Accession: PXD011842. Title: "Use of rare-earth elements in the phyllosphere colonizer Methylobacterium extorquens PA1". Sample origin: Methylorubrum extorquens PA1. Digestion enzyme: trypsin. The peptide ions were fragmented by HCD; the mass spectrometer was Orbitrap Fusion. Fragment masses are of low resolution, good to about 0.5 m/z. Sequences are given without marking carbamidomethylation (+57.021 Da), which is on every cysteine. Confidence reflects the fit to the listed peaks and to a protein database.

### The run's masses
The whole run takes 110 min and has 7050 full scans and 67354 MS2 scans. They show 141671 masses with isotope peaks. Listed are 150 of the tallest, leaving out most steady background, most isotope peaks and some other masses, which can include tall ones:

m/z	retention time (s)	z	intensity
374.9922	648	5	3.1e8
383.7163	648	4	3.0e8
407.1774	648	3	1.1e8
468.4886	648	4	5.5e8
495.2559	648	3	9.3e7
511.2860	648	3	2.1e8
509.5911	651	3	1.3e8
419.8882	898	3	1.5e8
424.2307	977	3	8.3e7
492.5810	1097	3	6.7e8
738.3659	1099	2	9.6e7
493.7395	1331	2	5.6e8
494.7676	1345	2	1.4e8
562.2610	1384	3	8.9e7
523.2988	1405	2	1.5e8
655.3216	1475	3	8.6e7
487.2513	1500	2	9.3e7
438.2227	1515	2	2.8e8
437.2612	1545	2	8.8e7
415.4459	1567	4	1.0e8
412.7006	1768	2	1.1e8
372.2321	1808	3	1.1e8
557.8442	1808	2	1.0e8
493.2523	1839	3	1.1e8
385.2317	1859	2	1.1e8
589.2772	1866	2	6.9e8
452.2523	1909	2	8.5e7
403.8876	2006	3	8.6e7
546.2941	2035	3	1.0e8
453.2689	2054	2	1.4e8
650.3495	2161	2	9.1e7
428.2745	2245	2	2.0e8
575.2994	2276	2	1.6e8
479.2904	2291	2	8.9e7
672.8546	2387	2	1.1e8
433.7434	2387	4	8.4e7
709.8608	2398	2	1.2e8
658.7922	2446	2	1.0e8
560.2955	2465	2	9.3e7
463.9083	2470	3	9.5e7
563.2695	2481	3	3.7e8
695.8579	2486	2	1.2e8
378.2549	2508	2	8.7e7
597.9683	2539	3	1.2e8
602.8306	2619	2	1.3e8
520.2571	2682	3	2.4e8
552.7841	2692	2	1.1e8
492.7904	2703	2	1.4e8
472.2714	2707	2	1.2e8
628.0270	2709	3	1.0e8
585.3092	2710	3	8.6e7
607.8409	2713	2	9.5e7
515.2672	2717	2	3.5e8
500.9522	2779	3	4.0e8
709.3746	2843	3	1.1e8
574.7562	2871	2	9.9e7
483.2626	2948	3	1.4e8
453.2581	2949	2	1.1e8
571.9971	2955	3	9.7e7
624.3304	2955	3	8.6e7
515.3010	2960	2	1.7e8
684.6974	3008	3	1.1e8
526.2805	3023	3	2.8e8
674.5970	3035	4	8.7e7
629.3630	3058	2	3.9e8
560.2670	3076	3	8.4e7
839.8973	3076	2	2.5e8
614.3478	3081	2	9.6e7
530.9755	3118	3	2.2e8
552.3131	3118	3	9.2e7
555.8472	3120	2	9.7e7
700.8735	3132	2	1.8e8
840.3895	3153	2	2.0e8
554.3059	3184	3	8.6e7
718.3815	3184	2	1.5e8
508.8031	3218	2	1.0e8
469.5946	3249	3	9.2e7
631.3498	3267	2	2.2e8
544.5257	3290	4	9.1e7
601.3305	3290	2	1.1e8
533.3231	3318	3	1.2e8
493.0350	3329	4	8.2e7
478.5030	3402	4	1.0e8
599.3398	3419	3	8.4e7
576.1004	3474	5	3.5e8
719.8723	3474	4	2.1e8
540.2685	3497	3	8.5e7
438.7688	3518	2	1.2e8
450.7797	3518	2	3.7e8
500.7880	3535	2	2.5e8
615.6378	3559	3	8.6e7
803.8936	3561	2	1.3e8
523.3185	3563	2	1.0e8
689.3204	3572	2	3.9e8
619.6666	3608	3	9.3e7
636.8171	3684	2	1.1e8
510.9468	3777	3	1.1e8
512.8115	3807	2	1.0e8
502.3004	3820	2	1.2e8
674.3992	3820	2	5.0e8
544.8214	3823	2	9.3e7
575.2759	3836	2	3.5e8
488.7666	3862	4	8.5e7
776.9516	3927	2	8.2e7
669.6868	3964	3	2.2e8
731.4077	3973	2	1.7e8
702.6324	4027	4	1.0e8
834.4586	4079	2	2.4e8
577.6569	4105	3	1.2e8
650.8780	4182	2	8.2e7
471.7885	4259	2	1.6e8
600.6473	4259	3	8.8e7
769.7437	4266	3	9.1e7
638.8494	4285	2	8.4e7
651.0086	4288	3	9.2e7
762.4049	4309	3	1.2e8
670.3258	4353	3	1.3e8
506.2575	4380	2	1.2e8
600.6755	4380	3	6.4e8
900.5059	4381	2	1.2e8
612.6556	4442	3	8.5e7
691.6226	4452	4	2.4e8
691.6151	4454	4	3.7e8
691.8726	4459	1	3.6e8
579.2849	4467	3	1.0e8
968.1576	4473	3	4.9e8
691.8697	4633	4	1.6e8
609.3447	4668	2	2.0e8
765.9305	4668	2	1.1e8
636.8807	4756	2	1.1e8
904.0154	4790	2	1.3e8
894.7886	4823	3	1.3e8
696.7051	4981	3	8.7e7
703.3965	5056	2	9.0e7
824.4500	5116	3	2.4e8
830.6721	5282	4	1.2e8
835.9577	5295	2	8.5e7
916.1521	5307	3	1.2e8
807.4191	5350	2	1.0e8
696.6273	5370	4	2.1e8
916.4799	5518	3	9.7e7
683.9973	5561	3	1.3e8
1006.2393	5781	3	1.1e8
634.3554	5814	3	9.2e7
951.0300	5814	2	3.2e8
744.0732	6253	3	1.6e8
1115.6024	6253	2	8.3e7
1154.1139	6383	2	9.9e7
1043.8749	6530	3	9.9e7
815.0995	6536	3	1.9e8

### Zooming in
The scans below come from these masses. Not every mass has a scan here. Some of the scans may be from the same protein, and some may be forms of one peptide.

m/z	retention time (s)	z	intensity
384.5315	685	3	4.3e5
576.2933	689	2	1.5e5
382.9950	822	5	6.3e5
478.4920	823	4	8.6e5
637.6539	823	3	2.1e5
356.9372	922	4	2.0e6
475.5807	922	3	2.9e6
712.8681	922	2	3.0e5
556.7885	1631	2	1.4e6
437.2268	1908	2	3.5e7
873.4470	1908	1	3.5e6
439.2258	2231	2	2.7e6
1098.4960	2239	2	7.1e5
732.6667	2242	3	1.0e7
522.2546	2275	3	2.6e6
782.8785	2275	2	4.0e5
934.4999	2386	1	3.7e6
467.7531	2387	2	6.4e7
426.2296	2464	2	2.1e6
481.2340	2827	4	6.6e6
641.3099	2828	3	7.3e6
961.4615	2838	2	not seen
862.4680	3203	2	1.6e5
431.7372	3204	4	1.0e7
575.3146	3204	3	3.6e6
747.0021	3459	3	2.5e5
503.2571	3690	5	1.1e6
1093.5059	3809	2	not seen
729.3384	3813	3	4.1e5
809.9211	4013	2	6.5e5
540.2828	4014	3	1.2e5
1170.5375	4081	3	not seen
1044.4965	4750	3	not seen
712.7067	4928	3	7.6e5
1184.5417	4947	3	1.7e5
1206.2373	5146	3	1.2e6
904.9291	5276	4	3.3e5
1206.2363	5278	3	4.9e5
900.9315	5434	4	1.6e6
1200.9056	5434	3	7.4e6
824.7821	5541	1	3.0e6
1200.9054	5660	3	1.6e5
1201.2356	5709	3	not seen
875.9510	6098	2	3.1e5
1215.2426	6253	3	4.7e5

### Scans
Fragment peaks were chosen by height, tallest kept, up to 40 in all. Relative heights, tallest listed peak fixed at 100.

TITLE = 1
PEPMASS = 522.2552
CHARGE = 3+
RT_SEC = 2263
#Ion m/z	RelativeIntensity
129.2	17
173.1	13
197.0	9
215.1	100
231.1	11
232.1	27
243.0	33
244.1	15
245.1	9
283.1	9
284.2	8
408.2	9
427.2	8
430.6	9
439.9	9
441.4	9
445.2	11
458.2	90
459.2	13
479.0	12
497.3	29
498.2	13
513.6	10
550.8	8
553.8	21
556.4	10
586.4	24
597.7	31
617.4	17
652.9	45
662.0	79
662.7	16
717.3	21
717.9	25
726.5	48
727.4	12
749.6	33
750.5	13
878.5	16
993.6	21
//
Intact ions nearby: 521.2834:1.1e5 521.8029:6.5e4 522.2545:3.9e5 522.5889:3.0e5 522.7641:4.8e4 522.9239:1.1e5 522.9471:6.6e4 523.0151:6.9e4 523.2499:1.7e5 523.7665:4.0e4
Matched peaks: a2 215.1; y4 458.2; y11++ 662.0; y12++ 726.5; y11-H2O++ 652.9; b2 243.0; y6 749.6; y10++ 597.7; y8++ 497.3; y2 232.1; y5 586.4; y8 993.6; y9++ 553.8; y7 878.5; y6 isotope 750.5; y7++ 439.9
What it could be:
1. LEESLDEYKPEGR	99%
From: MxaD protein (mxaD, Q49142, Methylorubrum extorquens)

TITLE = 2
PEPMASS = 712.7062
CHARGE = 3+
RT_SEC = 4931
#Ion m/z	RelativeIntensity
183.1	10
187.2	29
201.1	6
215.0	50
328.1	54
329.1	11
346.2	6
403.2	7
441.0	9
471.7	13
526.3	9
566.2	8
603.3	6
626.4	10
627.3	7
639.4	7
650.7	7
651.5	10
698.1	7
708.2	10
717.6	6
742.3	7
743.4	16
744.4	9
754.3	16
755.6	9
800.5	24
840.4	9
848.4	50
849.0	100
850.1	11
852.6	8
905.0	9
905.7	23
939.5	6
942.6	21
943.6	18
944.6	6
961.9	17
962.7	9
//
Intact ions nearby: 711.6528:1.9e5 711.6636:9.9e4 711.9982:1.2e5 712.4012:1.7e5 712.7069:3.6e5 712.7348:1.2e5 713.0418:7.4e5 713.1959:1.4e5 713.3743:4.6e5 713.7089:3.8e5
Matched peaks: b3 328.1; b2 215.0; y15++ 848.4; a2 187.2; y8 942.6; y17++ 961.9; y13++ 743.4; y8++ 471.7; b6 651.5; y12++ 708.2; y16++ 905.0; b4 441.0; y15+++ 566.2; y11++ 650.7; y3 403.2
What it could be:
1. DVILPLADELDPQKGEMPR	99%
From: Acyl-CoA dehydrogenase domain protein (Mchl_4633, B7KQ14, Methylorubrum extorquens)

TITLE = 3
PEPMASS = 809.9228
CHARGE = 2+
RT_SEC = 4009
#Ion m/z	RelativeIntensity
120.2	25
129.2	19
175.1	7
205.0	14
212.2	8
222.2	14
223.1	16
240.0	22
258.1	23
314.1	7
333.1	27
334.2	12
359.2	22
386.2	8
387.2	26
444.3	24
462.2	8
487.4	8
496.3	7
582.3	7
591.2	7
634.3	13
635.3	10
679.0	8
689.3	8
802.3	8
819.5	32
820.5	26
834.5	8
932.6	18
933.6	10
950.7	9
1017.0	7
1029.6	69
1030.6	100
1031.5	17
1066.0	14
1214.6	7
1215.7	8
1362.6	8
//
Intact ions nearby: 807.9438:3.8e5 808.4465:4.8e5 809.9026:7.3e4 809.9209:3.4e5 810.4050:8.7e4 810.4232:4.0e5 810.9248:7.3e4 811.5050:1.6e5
Matched peaks: y9 1029.6; y7 819.5; b3-H2O 387.2; imm F 120.2; b4-H2O 444.3; b2 258.1; y3 359.2; b2-H2O 240.0; y8 932.6; y5 634.3; y8 isotope 933.6; y4 487.4; b4 462.2; y11 1214.6; y1 175.1
What it could be:
1. EQFGQPIGQFQALR	99%
From: Acyl-CoA dehydrogenase domain protein (Mchl_4633, B7KQ14, Methylorubrum extorquens)

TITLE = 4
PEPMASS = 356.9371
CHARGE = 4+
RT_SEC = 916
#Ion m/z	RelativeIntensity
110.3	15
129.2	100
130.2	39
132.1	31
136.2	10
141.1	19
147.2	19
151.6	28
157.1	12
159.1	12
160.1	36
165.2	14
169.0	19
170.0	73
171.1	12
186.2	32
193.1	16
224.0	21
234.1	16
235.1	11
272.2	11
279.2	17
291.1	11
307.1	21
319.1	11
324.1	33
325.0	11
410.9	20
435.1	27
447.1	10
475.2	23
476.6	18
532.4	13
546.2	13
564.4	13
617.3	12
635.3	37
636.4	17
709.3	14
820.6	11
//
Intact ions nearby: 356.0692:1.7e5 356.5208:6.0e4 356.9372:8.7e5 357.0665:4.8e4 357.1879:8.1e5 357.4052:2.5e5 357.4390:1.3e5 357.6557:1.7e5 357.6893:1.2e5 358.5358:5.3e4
Matched peaks: y1-H2O 129.2; y7 635.3; b2 324.1; y5 435.1; y9++ 410.9; y1 147.2; y7 isotope 636.4; y2 234.1; y6 564.4; y6-H2O 546.2; y7-H2O 617.3; imm W 159.1; y3 291.1
What it could be:
1. WHPAIGKAEGSGSK	99%
From: MxaD protein (mxaD, Q49142, Methylorubrum extorquens)

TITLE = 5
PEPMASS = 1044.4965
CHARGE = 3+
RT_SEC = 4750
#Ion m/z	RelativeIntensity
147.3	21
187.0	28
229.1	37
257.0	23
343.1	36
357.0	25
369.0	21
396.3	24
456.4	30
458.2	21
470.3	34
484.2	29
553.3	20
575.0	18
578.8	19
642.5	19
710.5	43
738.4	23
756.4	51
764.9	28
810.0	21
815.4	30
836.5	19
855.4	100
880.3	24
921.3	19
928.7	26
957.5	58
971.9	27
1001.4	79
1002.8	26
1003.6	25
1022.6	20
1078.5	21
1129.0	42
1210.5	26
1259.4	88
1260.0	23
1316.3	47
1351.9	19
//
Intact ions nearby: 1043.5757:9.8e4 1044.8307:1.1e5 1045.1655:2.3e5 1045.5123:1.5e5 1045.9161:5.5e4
Matched peaks: none made
What it could be: unidentified

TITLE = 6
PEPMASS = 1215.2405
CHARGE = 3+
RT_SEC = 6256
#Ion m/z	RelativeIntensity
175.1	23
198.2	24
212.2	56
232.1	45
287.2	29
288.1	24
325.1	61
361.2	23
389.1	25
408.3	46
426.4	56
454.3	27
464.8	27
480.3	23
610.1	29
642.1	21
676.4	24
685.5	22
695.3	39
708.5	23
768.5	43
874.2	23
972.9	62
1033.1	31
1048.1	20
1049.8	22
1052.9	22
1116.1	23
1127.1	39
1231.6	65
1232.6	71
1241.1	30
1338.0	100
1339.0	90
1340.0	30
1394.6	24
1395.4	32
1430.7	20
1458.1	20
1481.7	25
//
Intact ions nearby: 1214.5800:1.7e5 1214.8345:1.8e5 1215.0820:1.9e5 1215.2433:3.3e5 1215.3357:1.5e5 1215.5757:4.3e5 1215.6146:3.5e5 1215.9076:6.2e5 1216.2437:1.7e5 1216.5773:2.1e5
Matched peaks: y25++ 1338.0; b24-H2O++ 1231.6; y2 232.1; y6++ 389.1; y26++ 1394.6; y20-H2O+++ 708.5; b3 361.2; y1 or b1 175.1; b6 or y19+++ 685.5; y13-NH3 1430.7
What it could be:
1. [Carbamyl]-MGEPNLTALPVSSYSATFTVSPEGDGSKVEWMGR	35%
From: MxaD protein (mxaD, Q49142, Methylorubrum extorquens), if the peptide is right

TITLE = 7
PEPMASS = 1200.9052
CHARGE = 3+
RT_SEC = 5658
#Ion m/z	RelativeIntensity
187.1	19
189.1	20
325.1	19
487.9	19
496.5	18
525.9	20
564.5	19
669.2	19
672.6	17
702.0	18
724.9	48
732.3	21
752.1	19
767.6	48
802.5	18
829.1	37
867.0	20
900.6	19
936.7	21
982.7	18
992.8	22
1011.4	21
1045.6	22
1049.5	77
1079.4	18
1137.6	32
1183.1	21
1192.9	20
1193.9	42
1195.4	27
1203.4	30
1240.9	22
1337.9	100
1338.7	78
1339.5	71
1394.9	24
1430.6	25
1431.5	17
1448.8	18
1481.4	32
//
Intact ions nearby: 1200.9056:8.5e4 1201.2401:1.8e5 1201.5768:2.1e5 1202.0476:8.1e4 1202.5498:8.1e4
Matched peaks: y25++ 1337.9; y9 1049.5; y13-NH3 1430.6; b2 189.1; y13-NH3 isotope 1431.5
What it could be:
1. MGEPNLTALPVSSYSATFTVSPEGDGSKVEWMGR	60%
From: MxaD protein (mxaD, Q49142, Methylorubrum extorquens), if the peptide is right

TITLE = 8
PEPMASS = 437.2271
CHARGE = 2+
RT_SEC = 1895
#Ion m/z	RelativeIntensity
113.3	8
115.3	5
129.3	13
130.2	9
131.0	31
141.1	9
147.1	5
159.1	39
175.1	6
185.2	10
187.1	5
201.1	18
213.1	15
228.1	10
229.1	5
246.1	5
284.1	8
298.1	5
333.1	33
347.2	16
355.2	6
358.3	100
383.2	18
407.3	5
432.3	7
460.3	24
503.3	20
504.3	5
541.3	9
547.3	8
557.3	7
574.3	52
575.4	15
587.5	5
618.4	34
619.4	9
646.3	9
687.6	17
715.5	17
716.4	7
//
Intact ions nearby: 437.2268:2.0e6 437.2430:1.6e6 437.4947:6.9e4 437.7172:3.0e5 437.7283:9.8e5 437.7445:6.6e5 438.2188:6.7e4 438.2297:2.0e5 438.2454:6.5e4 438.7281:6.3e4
Matched peaks: y6++ 358.3; y5 618.4; y2 333.1; a2 131.0; y4 503.3; y6 715.5; a3 228.1; b2-H2O 141.1; y5 isotope 619.4; b6 541.3; y3 432.3; y6 isotope 716.4; y1 147.1; y4 isotope 504.3
What it could be:
1. ASPDAVWK	99%
From: MxaD protein (mxaD, Q49142, Methylorubrum extorquens)

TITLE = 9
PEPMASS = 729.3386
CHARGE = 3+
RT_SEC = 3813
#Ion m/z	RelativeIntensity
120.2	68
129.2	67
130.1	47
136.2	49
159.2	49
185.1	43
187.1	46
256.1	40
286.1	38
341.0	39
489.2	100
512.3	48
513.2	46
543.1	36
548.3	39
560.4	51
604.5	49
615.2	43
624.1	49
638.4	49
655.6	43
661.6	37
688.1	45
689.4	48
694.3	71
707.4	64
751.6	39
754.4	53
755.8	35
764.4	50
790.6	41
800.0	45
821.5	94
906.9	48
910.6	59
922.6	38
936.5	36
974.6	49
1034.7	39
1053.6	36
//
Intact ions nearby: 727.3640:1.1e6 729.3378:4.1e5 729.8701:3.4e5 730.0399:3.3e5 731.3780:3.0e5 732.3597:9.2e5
Matched peaks: y4 489.2; y8 821.5; imm F 120.2; y6 707.4; y5 560.4; y7 764.4; imm Y 136.2; a2 187.1; b5 or y11++ 548.3
What it could be:
1. LTGLYGDEGADADSGGFASVQR	90%
From: Acyl-CoA dehydrogenase domain protein (Mchl_4633, B7KQ14, Methylorubrum extorquens)

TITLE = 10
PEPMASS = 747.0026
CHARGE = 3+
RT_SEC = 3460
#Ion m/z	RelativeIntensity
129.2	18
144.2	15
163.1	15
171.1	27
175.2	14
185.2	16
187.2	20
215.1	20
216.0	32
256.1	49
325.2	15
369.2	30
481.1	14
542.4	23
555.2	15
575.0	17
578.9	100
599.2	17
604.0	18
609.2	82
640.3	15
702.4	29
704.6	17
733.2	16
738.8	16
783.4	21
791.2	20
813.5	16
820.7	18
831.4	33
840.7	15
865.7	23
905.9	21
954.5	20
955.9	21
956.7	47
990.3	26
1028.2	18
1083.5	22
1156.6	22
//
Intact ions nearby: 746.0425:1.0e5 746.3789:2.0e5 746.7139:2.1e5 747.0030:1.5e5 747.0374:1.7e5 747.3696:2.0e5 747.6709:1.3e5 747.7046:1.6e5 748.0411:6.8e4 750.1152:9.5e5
Matched peaks: y11++ 578.9; b3++ 256.1; y7-NH3 702.4; b9++ 542.4; y17++ 865.7; b9 1083.5; y11 1156.6; b6 783.4; b8 954.5; y2-NH3 187.2; a1 163.1; b7 840.7
What it could be:
1. [Carbamyl]-FYRGDTGNEPPENLSDEAGK	35%
From: MxaD protein (mxaD, Q49142, Methylorubrum extorquens), if the peptide is right

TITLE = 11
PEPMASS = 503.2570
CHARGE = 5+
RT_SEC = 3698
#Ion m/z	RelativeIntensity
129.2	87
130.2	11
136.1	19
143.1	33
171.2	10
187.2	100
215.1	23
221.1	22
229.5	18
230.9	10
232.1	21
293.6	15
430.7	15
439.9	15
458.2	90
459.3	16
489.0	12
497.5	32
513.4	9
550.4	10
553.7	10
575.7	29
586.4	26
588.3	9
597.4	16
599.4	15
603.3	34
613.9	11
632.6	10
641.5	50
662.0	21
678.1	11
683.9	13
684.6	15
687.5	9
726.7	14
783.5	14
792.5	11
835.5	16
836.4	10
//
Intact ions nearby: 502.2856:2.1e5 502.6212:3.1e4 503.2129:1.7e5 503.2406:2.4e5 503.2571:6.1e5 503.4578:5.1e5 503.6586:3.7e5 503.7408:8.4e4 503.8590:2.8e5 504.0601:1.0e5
Compared with scan 1, the neutral mass is about 947.50 Da heavier. Shared peaks include scan 1's y2, y4, y5, y7++, y8++, y11++ and y12++.
Matched peaks: a2 187.2; y4 458.2; y17+++ 641.5; y16+++ 603.3; y8++ 497.5; y5 586.4; b2 or y2-NH3 215.1; y11++ 662.0; y2 232.1; imm Y 136.1; y4 isotope 459.3; y7++ 439.9; y12++ 726.7
What it could be:
1. TLTFKN[Deamidated]GGKLEESLDEYKPEGR	50%
From: MxaD protein (mxaD, Q49142, Methylorubrum extorquens), if the peptide is right

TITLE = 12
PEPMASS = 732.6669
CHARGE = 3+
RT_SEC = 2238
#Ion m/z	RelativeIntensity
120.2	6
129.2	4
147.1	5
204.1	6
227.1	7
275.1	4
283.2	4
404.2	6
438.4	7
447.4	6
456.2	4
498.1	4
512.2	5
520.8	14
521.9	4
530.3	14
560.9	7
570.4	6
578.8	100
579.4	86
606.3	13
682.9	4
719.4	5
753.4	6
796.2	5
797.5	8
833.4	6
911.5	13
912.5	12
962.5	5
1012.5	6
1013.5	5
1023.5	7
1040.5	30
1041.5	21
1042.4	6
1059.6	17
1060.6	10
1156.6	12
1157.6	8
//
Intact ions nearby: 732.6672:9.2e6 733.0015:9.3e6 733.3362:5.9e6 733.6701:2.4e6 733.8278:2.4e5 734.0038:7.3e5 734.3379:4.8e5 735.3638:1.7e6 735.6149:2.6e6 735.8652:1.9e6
Matched peaks: y11++ 578.8; b9 1040.5; b9 isotope 1041.5; y10 1059.6; y10++ 530.3; b9++ 520.8; y6 606.3; b8 911.5; y11 1156.6; y10 isotope 1060.6; y11 isotope 1157.6; b7 797.5; b9-NH3 1023.5; y8 833.4; y2 204.1; y4 404.2; a9 1012.5; y7 719.4; y1 147.1; y9 962.5; a2 283.2; y3 275.1; b8++ 456.2; y1-H2O 129.2
What it could be:
1. FYRGDTGNEPPENLSDEAGK	99%
From: MxaD protein (mxaD, Q49142, Methylorubrum extorquens)

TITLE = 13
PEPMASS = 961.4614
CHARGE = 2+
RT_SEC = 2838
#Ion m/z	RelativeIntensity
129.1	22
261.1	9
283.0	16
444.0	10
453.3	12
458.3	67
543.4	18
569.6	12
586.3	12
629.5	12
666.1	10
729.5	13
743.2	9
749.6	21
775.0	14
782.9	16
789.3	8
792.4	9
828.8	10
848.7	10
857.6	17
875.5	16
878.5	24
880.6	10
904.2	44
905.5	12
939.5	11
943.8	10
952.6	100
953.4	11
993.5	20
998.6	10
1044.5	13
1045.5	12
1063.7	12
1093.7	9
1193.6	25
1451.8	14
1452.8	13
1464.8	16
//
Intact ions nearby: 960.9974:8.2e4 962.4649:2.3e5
Against scan 1, this peptide measures about 357.16 Da heavier. Recurring here: that scan's y4, y5, y6, y7 and y8.
Matched peaks: precursor-H2O++ 952.6; y4 458.3; y16++ 904.2; y10 1193.6; y7 878.5; y6 749.6; y8 993.5; y13++ 782.9; b13 1464.8; y15++ 875.5; y12 1451.8; b10 1044.5; y12 isotope 1452.8; b7 729.5; y5 586.3; b5-H2O 453.3
What it could be:
1. N[Deamidated]GGKLEESLDEYKPEGR	98%
From: MxaD protein (mxaD, Q49142, Methylorubrum extorquens)

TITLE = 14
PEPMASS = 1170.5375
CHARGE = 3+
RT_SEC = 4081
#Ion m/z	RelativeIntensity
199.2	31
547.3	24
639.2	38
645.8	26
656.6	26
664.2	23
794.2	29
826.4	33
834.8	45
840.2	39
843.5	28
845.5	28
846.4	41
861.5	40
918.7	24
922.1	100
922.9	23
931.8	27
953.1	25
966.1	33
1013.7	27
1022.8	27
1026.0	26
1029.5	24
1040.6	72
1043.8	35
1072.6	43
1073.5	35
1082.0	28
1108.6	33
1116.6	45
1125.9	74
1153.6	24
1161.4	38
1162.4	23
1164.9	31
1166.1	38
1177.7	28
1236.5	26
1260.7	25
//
Matched peaks: none made
What it could be: unidentified

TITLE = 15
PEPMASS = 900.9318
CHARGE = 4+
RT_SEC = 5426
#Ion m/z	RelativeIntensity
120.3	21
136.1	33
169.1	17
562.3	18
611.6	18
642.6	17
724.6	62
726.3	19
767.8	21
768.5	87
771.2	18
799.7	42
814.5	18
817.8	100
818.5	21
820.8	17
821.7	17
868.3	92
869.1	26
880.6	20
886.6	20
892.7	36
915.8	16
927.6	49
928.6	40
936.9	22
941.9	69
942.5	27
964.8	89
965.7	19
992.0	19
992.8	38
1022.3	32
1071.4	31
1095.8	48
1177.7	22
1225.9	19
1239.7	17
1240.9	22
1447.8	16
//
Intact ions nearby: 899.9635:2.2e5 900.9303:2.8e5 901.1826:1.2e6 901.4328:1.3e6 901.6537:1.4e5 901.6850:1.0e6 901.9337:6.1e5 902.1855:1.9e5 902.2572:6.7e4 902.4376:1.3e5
Matched peaks: y15++ 817.8; y16++ 868.3; y17++ 941.9; y13++ 724.6; b9 927.6; imm Y 136.1; y20++ 1071.4; imm F 120.3; y14++ 767.8; b7-NH3 726.3; y18++ 992.0; b11++ 562.3; b8 814.5; y11++ 611.6; y23++ 1239.7; y13 1447.8
What it could be:
1. MGEPNLTALPVSSYSATFTVSPEGDGSKVEWMGR	90%
From: MxaD protein (mxaD, Q49142, Methylorubrum extorquens)

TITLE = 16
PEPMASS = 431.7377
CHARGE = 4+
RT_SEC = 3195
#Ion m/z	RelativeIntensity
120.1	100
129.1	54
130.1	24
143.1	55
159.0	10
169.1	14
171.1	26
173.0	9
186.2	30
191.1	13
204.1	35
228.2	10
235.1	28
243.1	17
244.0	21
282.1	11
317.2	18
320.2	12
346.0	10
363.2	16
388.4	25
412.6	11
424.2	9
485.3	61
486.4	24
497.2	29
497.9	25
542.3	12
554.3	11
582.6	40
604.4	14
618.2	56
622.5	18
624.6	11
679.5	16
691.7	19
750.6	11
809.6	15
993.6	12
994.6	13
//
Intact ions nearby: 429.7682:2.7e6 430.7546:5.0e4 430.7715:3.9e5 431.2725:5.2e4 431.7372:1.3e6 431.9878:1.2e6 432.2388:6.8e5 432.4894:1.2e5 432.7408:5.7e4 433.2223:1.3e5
Matched peaks: imm F 120.1; y5 485.3; b7 or y12++ 618.2; a2 143.1; y1-H2O 129.1; y11++ 582.6; y2 204.1; y2-H2O 186.2; y9++ 497.2; b2 171.1; y5 isotope 486.4; y13++ 691.7; y3 317.2; y6 622.5; y5++ 243.1; y6-H2O 604.4; y16+++ 542.3; y9 993.6; y12+++ 412.6; b3 228.2; imm W 159.0
What it could be:
1. VAGDFAGIGKWHPAIGK	99%
From: MxaD protein (mxaD, Q49142, Methylorubrum extorquens)

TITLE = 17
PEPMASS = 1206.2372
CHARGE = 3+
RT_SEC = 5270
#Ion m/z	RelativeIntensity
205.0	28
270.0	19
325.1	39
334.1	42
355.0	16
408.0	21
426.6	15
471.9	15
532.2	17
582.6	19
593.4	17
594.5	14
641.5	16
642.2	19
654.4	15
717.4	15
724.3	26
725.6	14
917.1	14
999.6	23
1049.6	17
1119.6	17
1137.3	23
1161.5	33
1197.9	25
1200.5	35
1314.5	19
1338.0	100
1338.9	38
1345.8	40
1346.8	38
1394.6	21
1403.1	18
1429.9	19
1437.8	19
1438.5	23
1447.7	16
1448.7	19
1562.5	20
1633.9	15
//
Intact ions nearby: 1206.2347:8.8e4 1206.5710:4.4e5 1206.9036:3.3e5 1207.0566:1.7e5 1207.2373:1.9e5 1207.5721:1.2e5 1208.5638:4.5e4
Matched peaks: y25++ 1338.0; b3 334.1; precursor-H2O+++ 1200.5; b2 205.0; y13++ 724.3; y26++ 1394.6; y27++ 1429.9; a14 1448.7; y4-NH3 532.2; y9 1049.6; y13 1447.7; y15 or y31-NH3++ 1633.9
What it could be:
1. M[Oxidation]GEPNLTALPVSSYSATFTVSPEGDGSKVEWMGR	90%
From: MxaD protein (mxaD, Q49142, Methylorubrum extorquens)

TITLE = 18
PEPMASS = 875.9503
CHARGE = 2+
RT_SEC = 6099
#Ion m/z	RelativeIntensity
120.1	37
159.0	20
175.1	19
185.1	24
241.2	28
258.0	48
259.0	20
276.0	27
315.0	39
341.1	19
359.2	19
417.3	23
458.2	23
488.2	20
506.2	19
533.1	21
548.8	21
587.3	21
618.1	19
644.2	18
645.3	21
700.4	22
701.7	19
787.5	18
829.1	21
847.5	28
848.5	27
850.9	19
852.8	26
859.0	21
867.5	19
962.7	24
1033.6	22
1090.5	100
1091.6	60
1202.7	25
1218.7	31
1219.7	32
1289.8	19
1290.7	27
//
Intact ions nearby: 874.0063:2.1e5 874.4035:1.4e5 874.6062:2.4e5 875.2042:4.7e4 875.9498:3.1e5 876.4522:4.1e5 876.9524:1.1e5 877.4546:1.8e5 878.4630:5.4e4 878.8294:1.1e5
Matched peaks: y10 1090.5; y10 isotope 1091.6; b2 258.0; b3 315.0; imm F 120.1; y11 1218.7; y7 847.5; y8 962.7; y4 458.2; y6 700.4; y9 1033.6; b5 533.1; y5 587.3; y12++ 645.3; y12 1289.8; y3 359.2; y3-H2O 341.1; y1 175.1; b6-NH3 644.2
What it could be:
1. WAGFAQGADFIEVLAR	99%
From: Acyl-CoA dehydrogenase domain protein (Mchl_4633, B7KQ14, Methylorubrum extorquens)

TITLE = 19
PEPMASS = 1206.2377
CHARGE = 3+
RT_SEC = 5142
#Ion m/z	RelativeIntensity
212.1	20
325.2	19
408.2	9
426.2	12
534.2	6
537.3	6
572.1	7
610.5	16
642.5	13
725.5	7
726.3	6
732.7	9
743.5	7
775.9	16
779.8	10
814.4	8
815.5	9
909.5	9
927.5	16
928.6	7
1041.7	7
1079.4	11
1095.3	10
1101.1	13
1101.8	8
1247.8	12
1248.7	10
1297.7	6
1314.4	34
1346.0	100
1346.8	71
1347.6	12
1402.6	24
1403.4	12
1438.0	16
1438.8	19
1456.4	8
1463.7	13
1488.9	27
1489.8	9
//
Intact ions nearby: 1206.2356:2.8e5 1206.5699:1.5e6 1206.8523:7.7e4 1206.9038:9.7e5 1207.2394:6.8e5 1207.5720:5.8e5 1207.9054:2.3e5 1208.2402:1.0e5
Compared with scan 15, this peptide measures about 15.99 Da heavier. Shared peaks include scan 15's b8 and b9. Moved by the same mass, divided by the ion's charge: scan 15's y13 to 1463.7, y13++ to 732.7, y14++ to 775.9, y20++ to 1079.4, y23++ to 1247.8.
Matched peaks: y25++ 1346.0; y26++ 1402.6; b9 927.5; y27++ 1438.0; y14++ 775.9; y13 1463.7; b6 642.5; y23++ 1247.8; y20++ 1079.4; y13++ 732.7; b9-H2O 909.5; b8 814.4; b7-H2O 725.5; b7 743.5; b9 isotope 928.6; b13 1297.7
What it could be:
1. MGEPNLTALPVSSYSATFTVSPEGDGSKVEWM[Oxidation]GR	90%
From: MxaD protein (mxaD, Q49142, Methylorubrum extorquens)

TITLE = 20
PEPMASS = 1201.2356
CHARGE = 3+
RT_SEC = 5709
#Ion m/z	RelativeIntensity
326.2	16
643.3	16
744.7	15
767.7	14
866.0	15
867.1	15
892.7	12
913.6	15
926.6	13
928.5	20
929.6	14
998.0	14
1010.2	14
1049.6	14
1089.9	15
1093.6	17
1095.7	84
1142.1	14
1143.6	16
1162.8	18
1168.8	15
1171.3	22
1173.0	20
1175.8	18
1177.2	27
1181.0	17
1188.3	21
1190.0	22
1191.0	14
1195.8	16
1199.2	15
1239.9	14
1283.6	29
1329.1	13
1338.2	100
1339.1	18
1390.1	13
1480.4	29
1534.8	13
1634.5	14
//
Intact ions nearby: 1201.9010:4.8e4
Matched peaks: y31+++ 1095.7; y28++ 1480.4; b9 928.5; y21-H2O++ 1143.6; b6 643.3; b9 isotope 929.6; y9 1049.6; y23++ 1239.9; y14 1534.8
What it could be:
1. MGEPN[Deamidated]LTALPVSSYSATFTVSPEGDGSKVEWMGR	25%
From: MxaD protein (mxaD, Q49142, Methylorubrum extorquens), if the peptide is right

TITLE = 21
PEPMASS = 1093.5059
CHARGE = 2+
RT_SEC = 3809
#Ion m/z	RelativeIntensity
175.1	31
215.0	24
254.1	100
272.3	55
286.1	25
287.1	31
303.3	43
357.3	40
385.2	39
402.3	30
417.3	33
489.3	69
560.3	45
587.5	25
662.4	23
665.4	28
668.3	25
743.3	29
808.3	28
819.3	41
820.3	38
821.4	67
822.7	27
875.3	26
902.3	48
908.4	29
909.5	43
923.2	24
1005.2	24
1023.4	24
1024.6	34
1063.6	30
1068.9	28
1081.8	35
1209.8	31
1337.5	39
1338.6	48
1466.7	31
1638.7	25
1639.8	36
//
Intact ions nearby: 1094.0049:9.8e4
The same neutral mass as scan 9, at another charge and at about the same time. Recurring here: that scan's y4, y5 and y8.
Matched peaks: b3-H2O 254.1; y4 489.3; y8 821.4; b3 272.3; y5 560.3; y2 303.3; a4 357.3; b4 385.2; y14 1337.5; y15 1466.7; y1 175.1; y3 402.3; y9 908.4; y17 1638.7; y2-NH3 286.1; b2 215.0; y10 1023.4
What it could be:
1. LTGLYGDEGADADSGGFASVQR	99%
From: Acyl-CoA dehydrogenase domain protein (Mchl_4633, B7KQ14, Methylorubrum extorquens)

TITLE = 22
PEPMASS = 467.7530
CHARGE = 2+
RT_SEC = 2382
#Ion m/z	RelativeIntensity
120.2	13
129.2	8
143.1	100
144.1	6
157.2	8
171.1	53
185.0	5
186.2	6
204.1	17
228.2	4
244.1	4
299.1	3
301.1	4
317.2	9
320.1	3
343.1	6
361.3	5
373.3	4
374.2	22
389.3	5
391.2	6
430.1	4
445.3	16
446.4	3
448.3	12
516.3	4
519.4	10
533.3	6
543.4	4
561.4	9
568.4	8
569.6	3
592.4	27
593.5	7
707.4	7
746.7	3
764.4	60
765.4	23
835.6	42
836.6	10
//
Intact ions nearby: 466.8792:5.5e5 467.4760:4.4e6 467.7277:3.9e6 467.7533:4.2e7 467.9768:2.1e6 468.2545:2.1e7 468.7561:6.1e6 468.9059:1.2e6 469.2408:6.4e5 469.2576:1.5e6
Compared with scan 16, the neutral mass is about 789.43 Da lighter. The peaks in common include scan 16's b2, b3, y2 and y3.
Matched peaks: a2 143.1; y8 764.4; b2 171.1; y9 835.6; y6 592.4; y8 isotope 765.4; y4 374.2; y2 204.1; y5 445.3; imm F 120.2; y9 isotope 836.6; y3 317.2; b6 561.4; y1-H2O 129.2; y7 707.4; y6 isotope 593.5; y2-H2O 186.2; a6 533.3; b4 343.1; b3 228.2; b6-H2O 543.4; y3-H2O 299.1; y5 isotope 446.4
What it could be:
1. VAGDFAGIGK	99%
From: MxaD protein (mxaD, Q49142, Methylorubrum extorquens)

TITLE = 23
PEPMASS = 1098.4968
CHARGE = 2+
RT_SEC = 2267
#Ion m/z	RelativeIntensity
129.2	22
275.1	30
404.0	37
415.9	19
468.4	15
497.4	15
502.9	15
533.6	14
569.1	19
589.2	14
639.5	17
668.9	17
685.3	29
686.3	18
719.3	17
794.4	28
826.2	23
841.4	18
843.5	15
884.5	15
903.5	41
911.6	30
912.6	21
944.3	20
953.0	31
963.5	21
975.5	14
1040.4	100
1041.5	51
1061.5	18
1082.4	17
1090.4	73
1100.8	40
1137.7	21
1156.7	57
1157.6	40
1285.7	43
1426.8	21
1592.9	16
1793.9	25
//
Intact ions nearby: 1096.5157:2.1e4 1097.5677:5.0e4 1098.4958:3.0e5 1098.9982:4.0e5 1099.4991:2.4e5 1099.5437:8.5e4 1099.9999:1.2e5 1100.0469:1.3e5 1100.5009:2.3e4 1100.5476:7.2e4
The same neutral mass as scan 12, in a different charge state and at about the same time. Shared peaks include scan 12's b8, b9, y3, y4, y7 and y11.
Matched peaks: b9 1040.4; precursor-NH3++ 1090.4; y11 1156.7; b9 isotope 1041.5; y12 1285.7; y11 isotope 1157.6; y4 404.0; y3 275.1; b8 911.6; y1-H2O 129.2; b10 1137.7; b8 isotope 912.6; y7 719.3; b5 639.5; y6-NH3 589.2
What it could be:
1. FYRGDTGNEPPENLSDEAGK	90%
From: MxaD protein (mxaD, Q49142, Methylorubrum extorquens)

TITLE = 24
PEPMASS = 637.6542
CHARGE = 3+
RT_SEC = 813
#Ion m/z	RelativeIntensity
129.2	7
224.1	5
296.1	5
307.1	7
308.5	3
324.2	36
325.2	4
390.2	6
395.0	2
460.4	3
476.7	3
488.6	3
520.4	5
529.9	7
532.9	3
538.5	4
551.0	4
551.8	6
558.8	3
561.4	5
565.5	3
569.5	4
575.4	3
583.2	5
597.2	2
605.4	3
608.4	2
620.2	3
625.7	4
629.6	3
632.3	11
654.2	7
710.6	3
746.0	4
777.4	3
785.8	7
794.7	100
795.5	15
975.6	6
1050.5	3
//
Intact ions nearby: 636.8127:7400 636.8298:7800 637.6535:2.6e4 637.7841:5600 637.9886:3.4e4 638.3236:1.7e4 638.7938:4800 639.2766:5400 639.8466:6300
Compared with scan 4, the neutral mass is about 486.22 Da heavier. The peaks in common include scan 4's b2. Moved by the same mass: that scan's y3 to 777.4 (y8 here), y6 to 1050.5 (y11 here).
Matched peaks: y17++ 794.7; b2 324.2; y4 390.2; y12++ 561.4; a2 296.1; y16++ 746.0; b5 605.4; y11 1050.5; y15++ 710.6; y8 777.4
What it could be:
1. WHPAIGKAEGSGSKDGGTR	99%
From: MxaD protein (mxaD, Q49142, Methylorubrum extorquens)

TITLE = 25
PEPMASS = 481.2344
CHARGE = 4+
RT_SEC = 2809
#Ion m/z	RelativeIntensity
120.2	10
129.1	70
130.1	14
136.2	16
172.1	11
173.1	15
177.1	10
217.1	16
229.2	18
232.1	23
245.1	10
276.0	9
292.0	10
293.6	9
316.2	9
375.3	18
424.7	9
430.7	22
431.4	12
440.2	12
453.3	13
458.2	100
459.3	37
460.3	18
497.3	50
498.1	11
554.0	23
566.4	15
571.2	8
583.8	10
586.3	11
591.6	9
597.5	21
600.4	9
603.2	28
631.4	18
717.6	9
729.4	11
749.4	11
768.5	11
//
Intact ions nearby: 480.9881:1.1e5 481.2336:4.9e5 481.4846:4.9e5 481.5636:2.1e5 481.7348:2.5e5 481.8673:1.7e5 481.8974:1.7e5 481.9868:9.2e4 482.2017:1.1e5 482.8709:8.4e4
Same neutral mass as scan 13, in a different charge state and at about the same time. Recurring here: that scan's b7, y4, y5 and y6.
Matched peaks: y4 458.2; y8++ 497.3; y4 isotope 459.3; y16+++ 603.2; y2 232.1; y9++ 554.0; y10++ 597.5; y6++ 375.3; imm Y 136.2; b2 173.1; y4-H2O or y7++ 440.2; y6 749.4; b7 729.4; y5 586.3; b6 600.4
What it could be:
1. N[Deamidated]GGKLEESLDEYKPEGR	95%
From: MxaD protein (mxaD, Q49142, Methylorubrum extorquens)

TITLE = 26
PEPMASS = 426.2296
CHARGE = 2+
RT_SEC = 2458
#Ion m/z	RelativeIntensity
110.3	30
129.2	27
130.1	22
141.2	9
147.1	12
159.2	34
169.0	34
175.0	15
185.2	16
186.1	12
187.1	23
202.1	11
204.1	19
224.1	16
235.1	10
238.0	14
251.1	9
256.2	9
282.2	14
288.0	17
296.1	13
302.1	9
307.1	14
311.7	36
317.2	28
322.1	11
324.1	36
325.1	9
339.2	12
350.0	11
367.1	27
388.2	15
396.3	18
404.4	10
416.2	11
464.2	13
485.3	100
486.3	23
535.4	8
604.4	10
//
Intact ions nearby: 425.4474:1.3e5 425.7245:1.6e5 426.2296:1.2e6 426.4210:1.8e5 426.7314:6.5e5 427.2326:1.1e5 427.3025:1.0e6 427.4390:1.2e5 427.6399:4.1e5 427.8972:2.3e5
Against scan 16, the neutral mass is about 872.48 Da lighter. Recurring here: scan 16's y2, y3 and y5.
Matched peaks: y5 485.3; y6++ 311.7; imm W 159.2; y3 317.2; b2 367.1; y5 isotope 486.3; y2-NH3 187.1; y2 204.1; y4 388.2; b3 464.2; y1 147.1; a2 339.2; a1 202.1
What it could be:
1. [Carbamyl]-WHPAIGK	90%
From: MxaD protein (mxaD, Q49142, Methylorubrum extorquens)

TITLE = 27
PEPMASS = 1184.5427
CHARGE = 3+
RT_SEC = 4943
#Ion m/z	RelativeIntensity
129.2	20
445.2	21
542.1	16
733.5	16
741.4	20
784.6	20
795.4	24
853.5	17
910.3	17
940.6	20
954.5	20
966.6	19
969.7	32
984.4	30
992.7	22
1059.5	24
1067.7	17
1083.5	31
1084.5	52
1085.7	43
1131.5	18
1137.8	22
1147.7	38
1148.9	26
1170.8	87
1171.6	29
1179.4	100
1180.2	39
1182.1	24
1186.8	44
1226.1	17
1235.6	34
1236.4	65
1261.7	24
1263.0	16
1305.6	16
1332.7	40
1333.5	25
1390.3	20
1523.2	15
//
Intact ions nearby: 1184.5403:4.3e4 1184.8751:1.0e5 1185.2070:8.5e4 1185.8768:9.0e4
Matched peaks: y22++ 1186.8; b9 1083.5; b22++ 1182.1; b21-H2O++ or y21++ 1137.8; b20+++ 741.4; y1-H2O 129.2; b8 954.5; y23-H2O++ 1226.1; b9++ 542.1
What it could be:
1. [Carbamyl]-FYRGDTGNEPPENLSDEAGKAAMNTYFSEGLK	35%
From: MxaD protein (mxaD, Q49142, Methylorubrum extorquens), if the peptide is right

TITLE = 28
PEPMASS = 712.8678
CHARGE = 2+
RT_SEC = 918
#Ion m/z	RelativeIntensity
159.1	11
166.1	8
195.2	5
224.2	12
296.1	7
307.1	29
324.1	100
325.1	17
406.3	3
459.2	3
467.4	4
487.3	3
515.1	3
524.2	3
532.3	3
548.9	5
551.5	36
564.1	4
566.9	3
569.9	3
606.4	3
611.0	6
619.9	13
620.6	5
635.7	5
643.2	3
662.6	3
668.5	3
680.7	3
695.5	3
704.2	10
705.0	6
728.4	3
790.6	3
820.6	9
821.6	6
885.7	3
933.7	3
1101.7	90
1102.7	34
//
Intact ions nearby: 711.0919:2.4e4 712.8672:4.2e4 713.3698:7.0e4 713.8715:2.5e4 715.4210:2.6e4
Relative to scan 24, the neutral mass is about 486.22 Da lighter. Shared peaks include scan 24's b2. Moved by the same mass, divided by the ion's charge: scan 24's y15++ to 467.4 (y10++ here), y17++ to 551.5 (y12++ here).
Matched peaks: b2 324.1; y12 1101.7; y12++ 551.5; y12 isotope 1102.7; y13++ 619.9; precursor-H2O++ 704.2; y9 820.6; a2 296.1; y10++ 467.4; b7 790.6; b6 662.6; y10 933.7
What it could be:
1. WHPAIGKAEGSGSK	99%
From: MxaD protein (mxaD, Q49142, Methylorubrum extorquens)

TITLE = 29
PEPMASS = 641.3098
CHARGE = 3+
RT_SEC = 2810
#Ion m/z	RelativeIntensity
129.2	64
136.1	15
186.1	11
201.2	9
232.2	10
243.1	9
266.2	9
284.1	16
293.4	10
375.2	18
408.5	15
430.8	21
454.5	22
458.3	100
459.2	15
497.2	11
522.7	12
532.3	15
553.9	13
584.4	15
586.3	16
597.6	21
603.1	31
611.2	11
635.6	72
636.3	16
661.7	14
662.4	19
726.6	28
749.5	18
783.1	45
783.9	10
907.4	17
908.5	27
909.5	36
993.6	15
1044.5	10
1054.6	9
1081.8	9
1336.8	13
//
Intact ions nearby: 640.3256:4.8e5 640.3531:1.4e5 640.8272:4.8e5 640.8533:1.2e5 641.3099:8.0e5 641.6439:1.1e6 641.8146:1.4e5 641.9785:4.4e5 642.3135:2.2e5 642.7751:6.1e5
Same neutral mass as scan 13, in a different charge state and at about the same time. Recurring here: scan 13's b10, y4, y5, y6, y8 and y13++.
Matched peaks: y4 458.3; precursor-H2O+++ 635.6; y13++ 783.1; y16+++ 603.1; y12++ 726.6; y10++ 597.6; y6 749.5; y6++ 375.2; y5 586.3; y8 993.6; imm Y 136.1; y4 isotope 459.2; y11++ 661.7; y9++ 553.9; b12 1336.8; b10++ or y13+++ 522.7; y8++ 497.2; b10 1044.5; y2 232.2
What it could be:
1. N[Deamidated]GGKLEESLDEYKPEGR	90%
From: MxaD protein (mxaD, Q49142, Methylorubrum extorquens)

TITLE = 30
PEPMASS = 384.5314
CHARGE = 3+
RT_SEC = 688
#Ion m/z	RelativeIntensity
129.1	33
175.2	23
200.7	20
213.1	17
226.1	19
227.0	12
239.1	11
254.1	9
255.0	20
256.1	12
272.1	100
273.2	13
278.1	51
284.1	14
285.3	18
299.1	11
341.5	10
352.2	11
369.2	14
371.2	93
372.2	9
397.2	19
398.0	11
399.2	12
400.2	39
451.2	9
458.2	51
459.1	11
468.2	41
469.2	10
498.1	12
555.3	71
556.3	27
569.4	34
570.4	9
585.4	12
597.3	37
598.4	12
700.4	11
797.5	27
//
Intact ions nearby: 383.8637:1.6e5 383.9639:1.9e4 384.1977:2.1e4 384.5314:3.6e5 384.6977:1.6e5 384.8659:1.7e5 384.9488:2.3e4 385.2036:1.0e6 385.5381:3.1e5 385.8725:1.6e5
Matched peaks: y2 272.1; b3 371.2; y5 555.3; y5++ 278.1; y4 458.2; b4 468.2; b5 597.3; b2++ 129.1; y5 isotope 556.3; y1 175.2; b5 isotope 598.4; b5++ 299.1; b2-NH3 239.1; y4 isotope 459.1; b4 isotope 469.2; b3 isotope 372.2; b4-NH3 451.2
What it could be:
1. VRDPEPGEPR	99%
From: Acyl-CoA dehydrogenase domain protein (Mchl_4633, B7KQ14, Methylorubrum extorquens)

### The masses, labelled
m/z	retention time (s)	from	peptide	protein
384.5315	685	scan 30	VRDPEPGEPR	Acyl-CoA dehydrogenase domain protein (B7KQ14)
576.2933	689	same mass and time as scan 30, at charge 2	VRDPEPGEPR	Acyl-CoA dehydrogenase domain protein (B7KQ14)
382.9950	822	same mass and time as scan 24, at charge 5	WHPAIGKAEGSGSKDGGTR	mxaD
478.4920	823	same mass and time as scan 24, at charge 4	WHPAIGKAEGSGSKDGGTR	mxaD
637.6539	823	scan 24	WHPAIGKAEGSGSKDGGTR	mxaD
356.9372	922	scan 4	WHPAIGKAEGSGSK	mxaD
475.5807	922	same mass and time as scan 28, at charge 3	WHPAIGKAEGSGSK	mxaD
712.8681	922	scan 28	WHPAIGKAEGSGSK	mxaD
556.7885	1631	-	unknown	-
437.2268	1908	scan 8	ASPDAVWK	mxaD
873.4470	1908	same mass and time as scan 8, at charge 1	ASPDAVWK	mxaD
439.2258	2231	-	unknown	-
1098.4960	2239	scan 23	FYRGDTGNEPPENLSDEAGK	mxaD
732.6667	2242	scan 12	FYRGDTGNEPPENLSDEAGK	mxaD
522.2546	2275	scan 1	LEESLDEYKPEGR	mxaD
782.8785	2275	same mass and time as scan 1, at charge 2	LEESLDEYKPEGR	mxaD
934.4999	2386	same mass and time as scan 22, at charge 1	VAGDFAGIGK	mxaD
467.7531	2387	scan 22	VAGDFAGIGK	mxaD
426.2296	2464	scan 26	[Carbamyl]-WHPAIGK	mxaD
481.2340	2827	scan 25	N[Deamidated]GGKLEESLDEYKPEGR	mxaD
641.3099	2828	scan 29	N[Deamidated]GGKLEESLDEYKPEGR	mxaD
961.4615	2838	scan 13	N[Deamidated]GGKLEESLDEYKPEGR	mxaD
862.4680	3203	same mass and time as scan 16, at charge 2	VAGDFAGIGKWHPAIGK	mxaD
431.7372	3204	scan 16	VAGDFAGIGKWHPAIGK	mxaD
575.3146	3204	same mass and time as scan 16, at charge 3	VAGDFAGIGKWHPAIGK	mxaD
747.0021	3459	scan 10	[Carbamyl]-FYRGDTGNEPPENLSDEAGK (only a guess)	mxaD, if the peptide is right
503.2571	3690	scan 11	TLTFKN[Deamidated]GGKLEESLDEYKPEGR (uncertain)	mxaD, if the peptide is right
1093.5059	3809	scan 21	LTGLYGDEGADADSGGFASVQR	Acyl-CoA dehydrogenase domain protein (B7KQ14)
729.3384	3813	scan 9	LTGLYGDEGADADSGGFASVQR	Acyl-CoA dehydrogenase domain protein (B7KQ14)
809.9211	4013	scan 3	EQFGQPIGQFQALR	Acyl-CoA dehydrogenase domain protein (B7KQ14)
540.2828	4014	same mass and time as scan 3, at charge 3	EQFGQPIGQFQALR	Acyl-CoA dehydrogenase domain protein (B7KQ14)
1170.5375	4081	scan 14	unknown	-
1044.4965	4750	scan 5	unknown	-
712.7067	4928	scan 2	DVILPLADELDPQKGEMPR	Acyl-CoA dehydrogenase domain protein (B7KQ14)
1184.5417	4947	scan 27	[Carbamyl]-FYRGDTGNEPPENLSDEAGKAAMNTYFSEGLK (only a guess)	mxaD, if the peptide is right
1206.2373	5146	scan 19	MGEPNLTALPVSSYSATFTVSPEGDGSKVEWM[Oxidation]GR	mxaD
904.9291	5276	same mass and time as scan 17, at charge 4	M[Oxidation]GEPNLTALPVSSYSATFTVSPEGDGSKVEWMGR	mxaD
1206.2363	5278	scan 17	M[Oxidation]GEPNLTALPVSSYSATFTVSPEGDGSKVEWMGR	mxaD
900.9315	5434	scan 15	MGEPNLTALPVSSYSATFTVSPEGDGSKVEWMGR	mxaD
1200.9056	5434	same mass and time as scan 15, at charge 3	MGEPNLTALPVSSYSATFTVSPEGDGSKVEWMGR	mxaD
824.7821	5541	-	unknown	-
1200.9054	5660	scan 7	MGEPNLTALPVSSYSATFTVSPEGDGSKVEWMGR (uncertain)	mxaD, if the peptide is right
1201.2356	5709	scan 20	MGEPN[Deamidated]LTALPVSSYSATFTVSPEGDGSKVEWMGR (only a guess)	mxaD, if the peptide is right
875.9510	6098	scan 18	WAGFAQGADFIEVLAR	Acyl-CoA dehydrogenase domain protein (B7KQ14)
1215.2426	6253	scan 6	[Carbamyl]-MGEPNLTALPVSSYSATFTVSPEGDGSKVEWMGR (only a guess)	mxaD, if the peptide is right

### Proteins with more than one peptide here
- Scans 1, 4, 8, 12, 13, 15, 16, 17, 19, 22, 23, 24, 25, 26, 28 and 29: 10 peptides of MxaD protein (mxaD, Q49142, Methylorubrum extorquens). These scans cover residues 35-71, 77-93 and 99-152 of its 176 residues. Scans 6, 7, 10, 11, 20 and 27 may belong here too.
- Scans 2, 3, 9, 18, 21 and 30: 5 peptides of Acyl-CoA dehydrogenase domain protein (Mchl_4633, B7KQ14, Methylorubrum extorquens). These scans cover residues 36-54, 167-192, 243-264 and 296-309 of its 408 residues.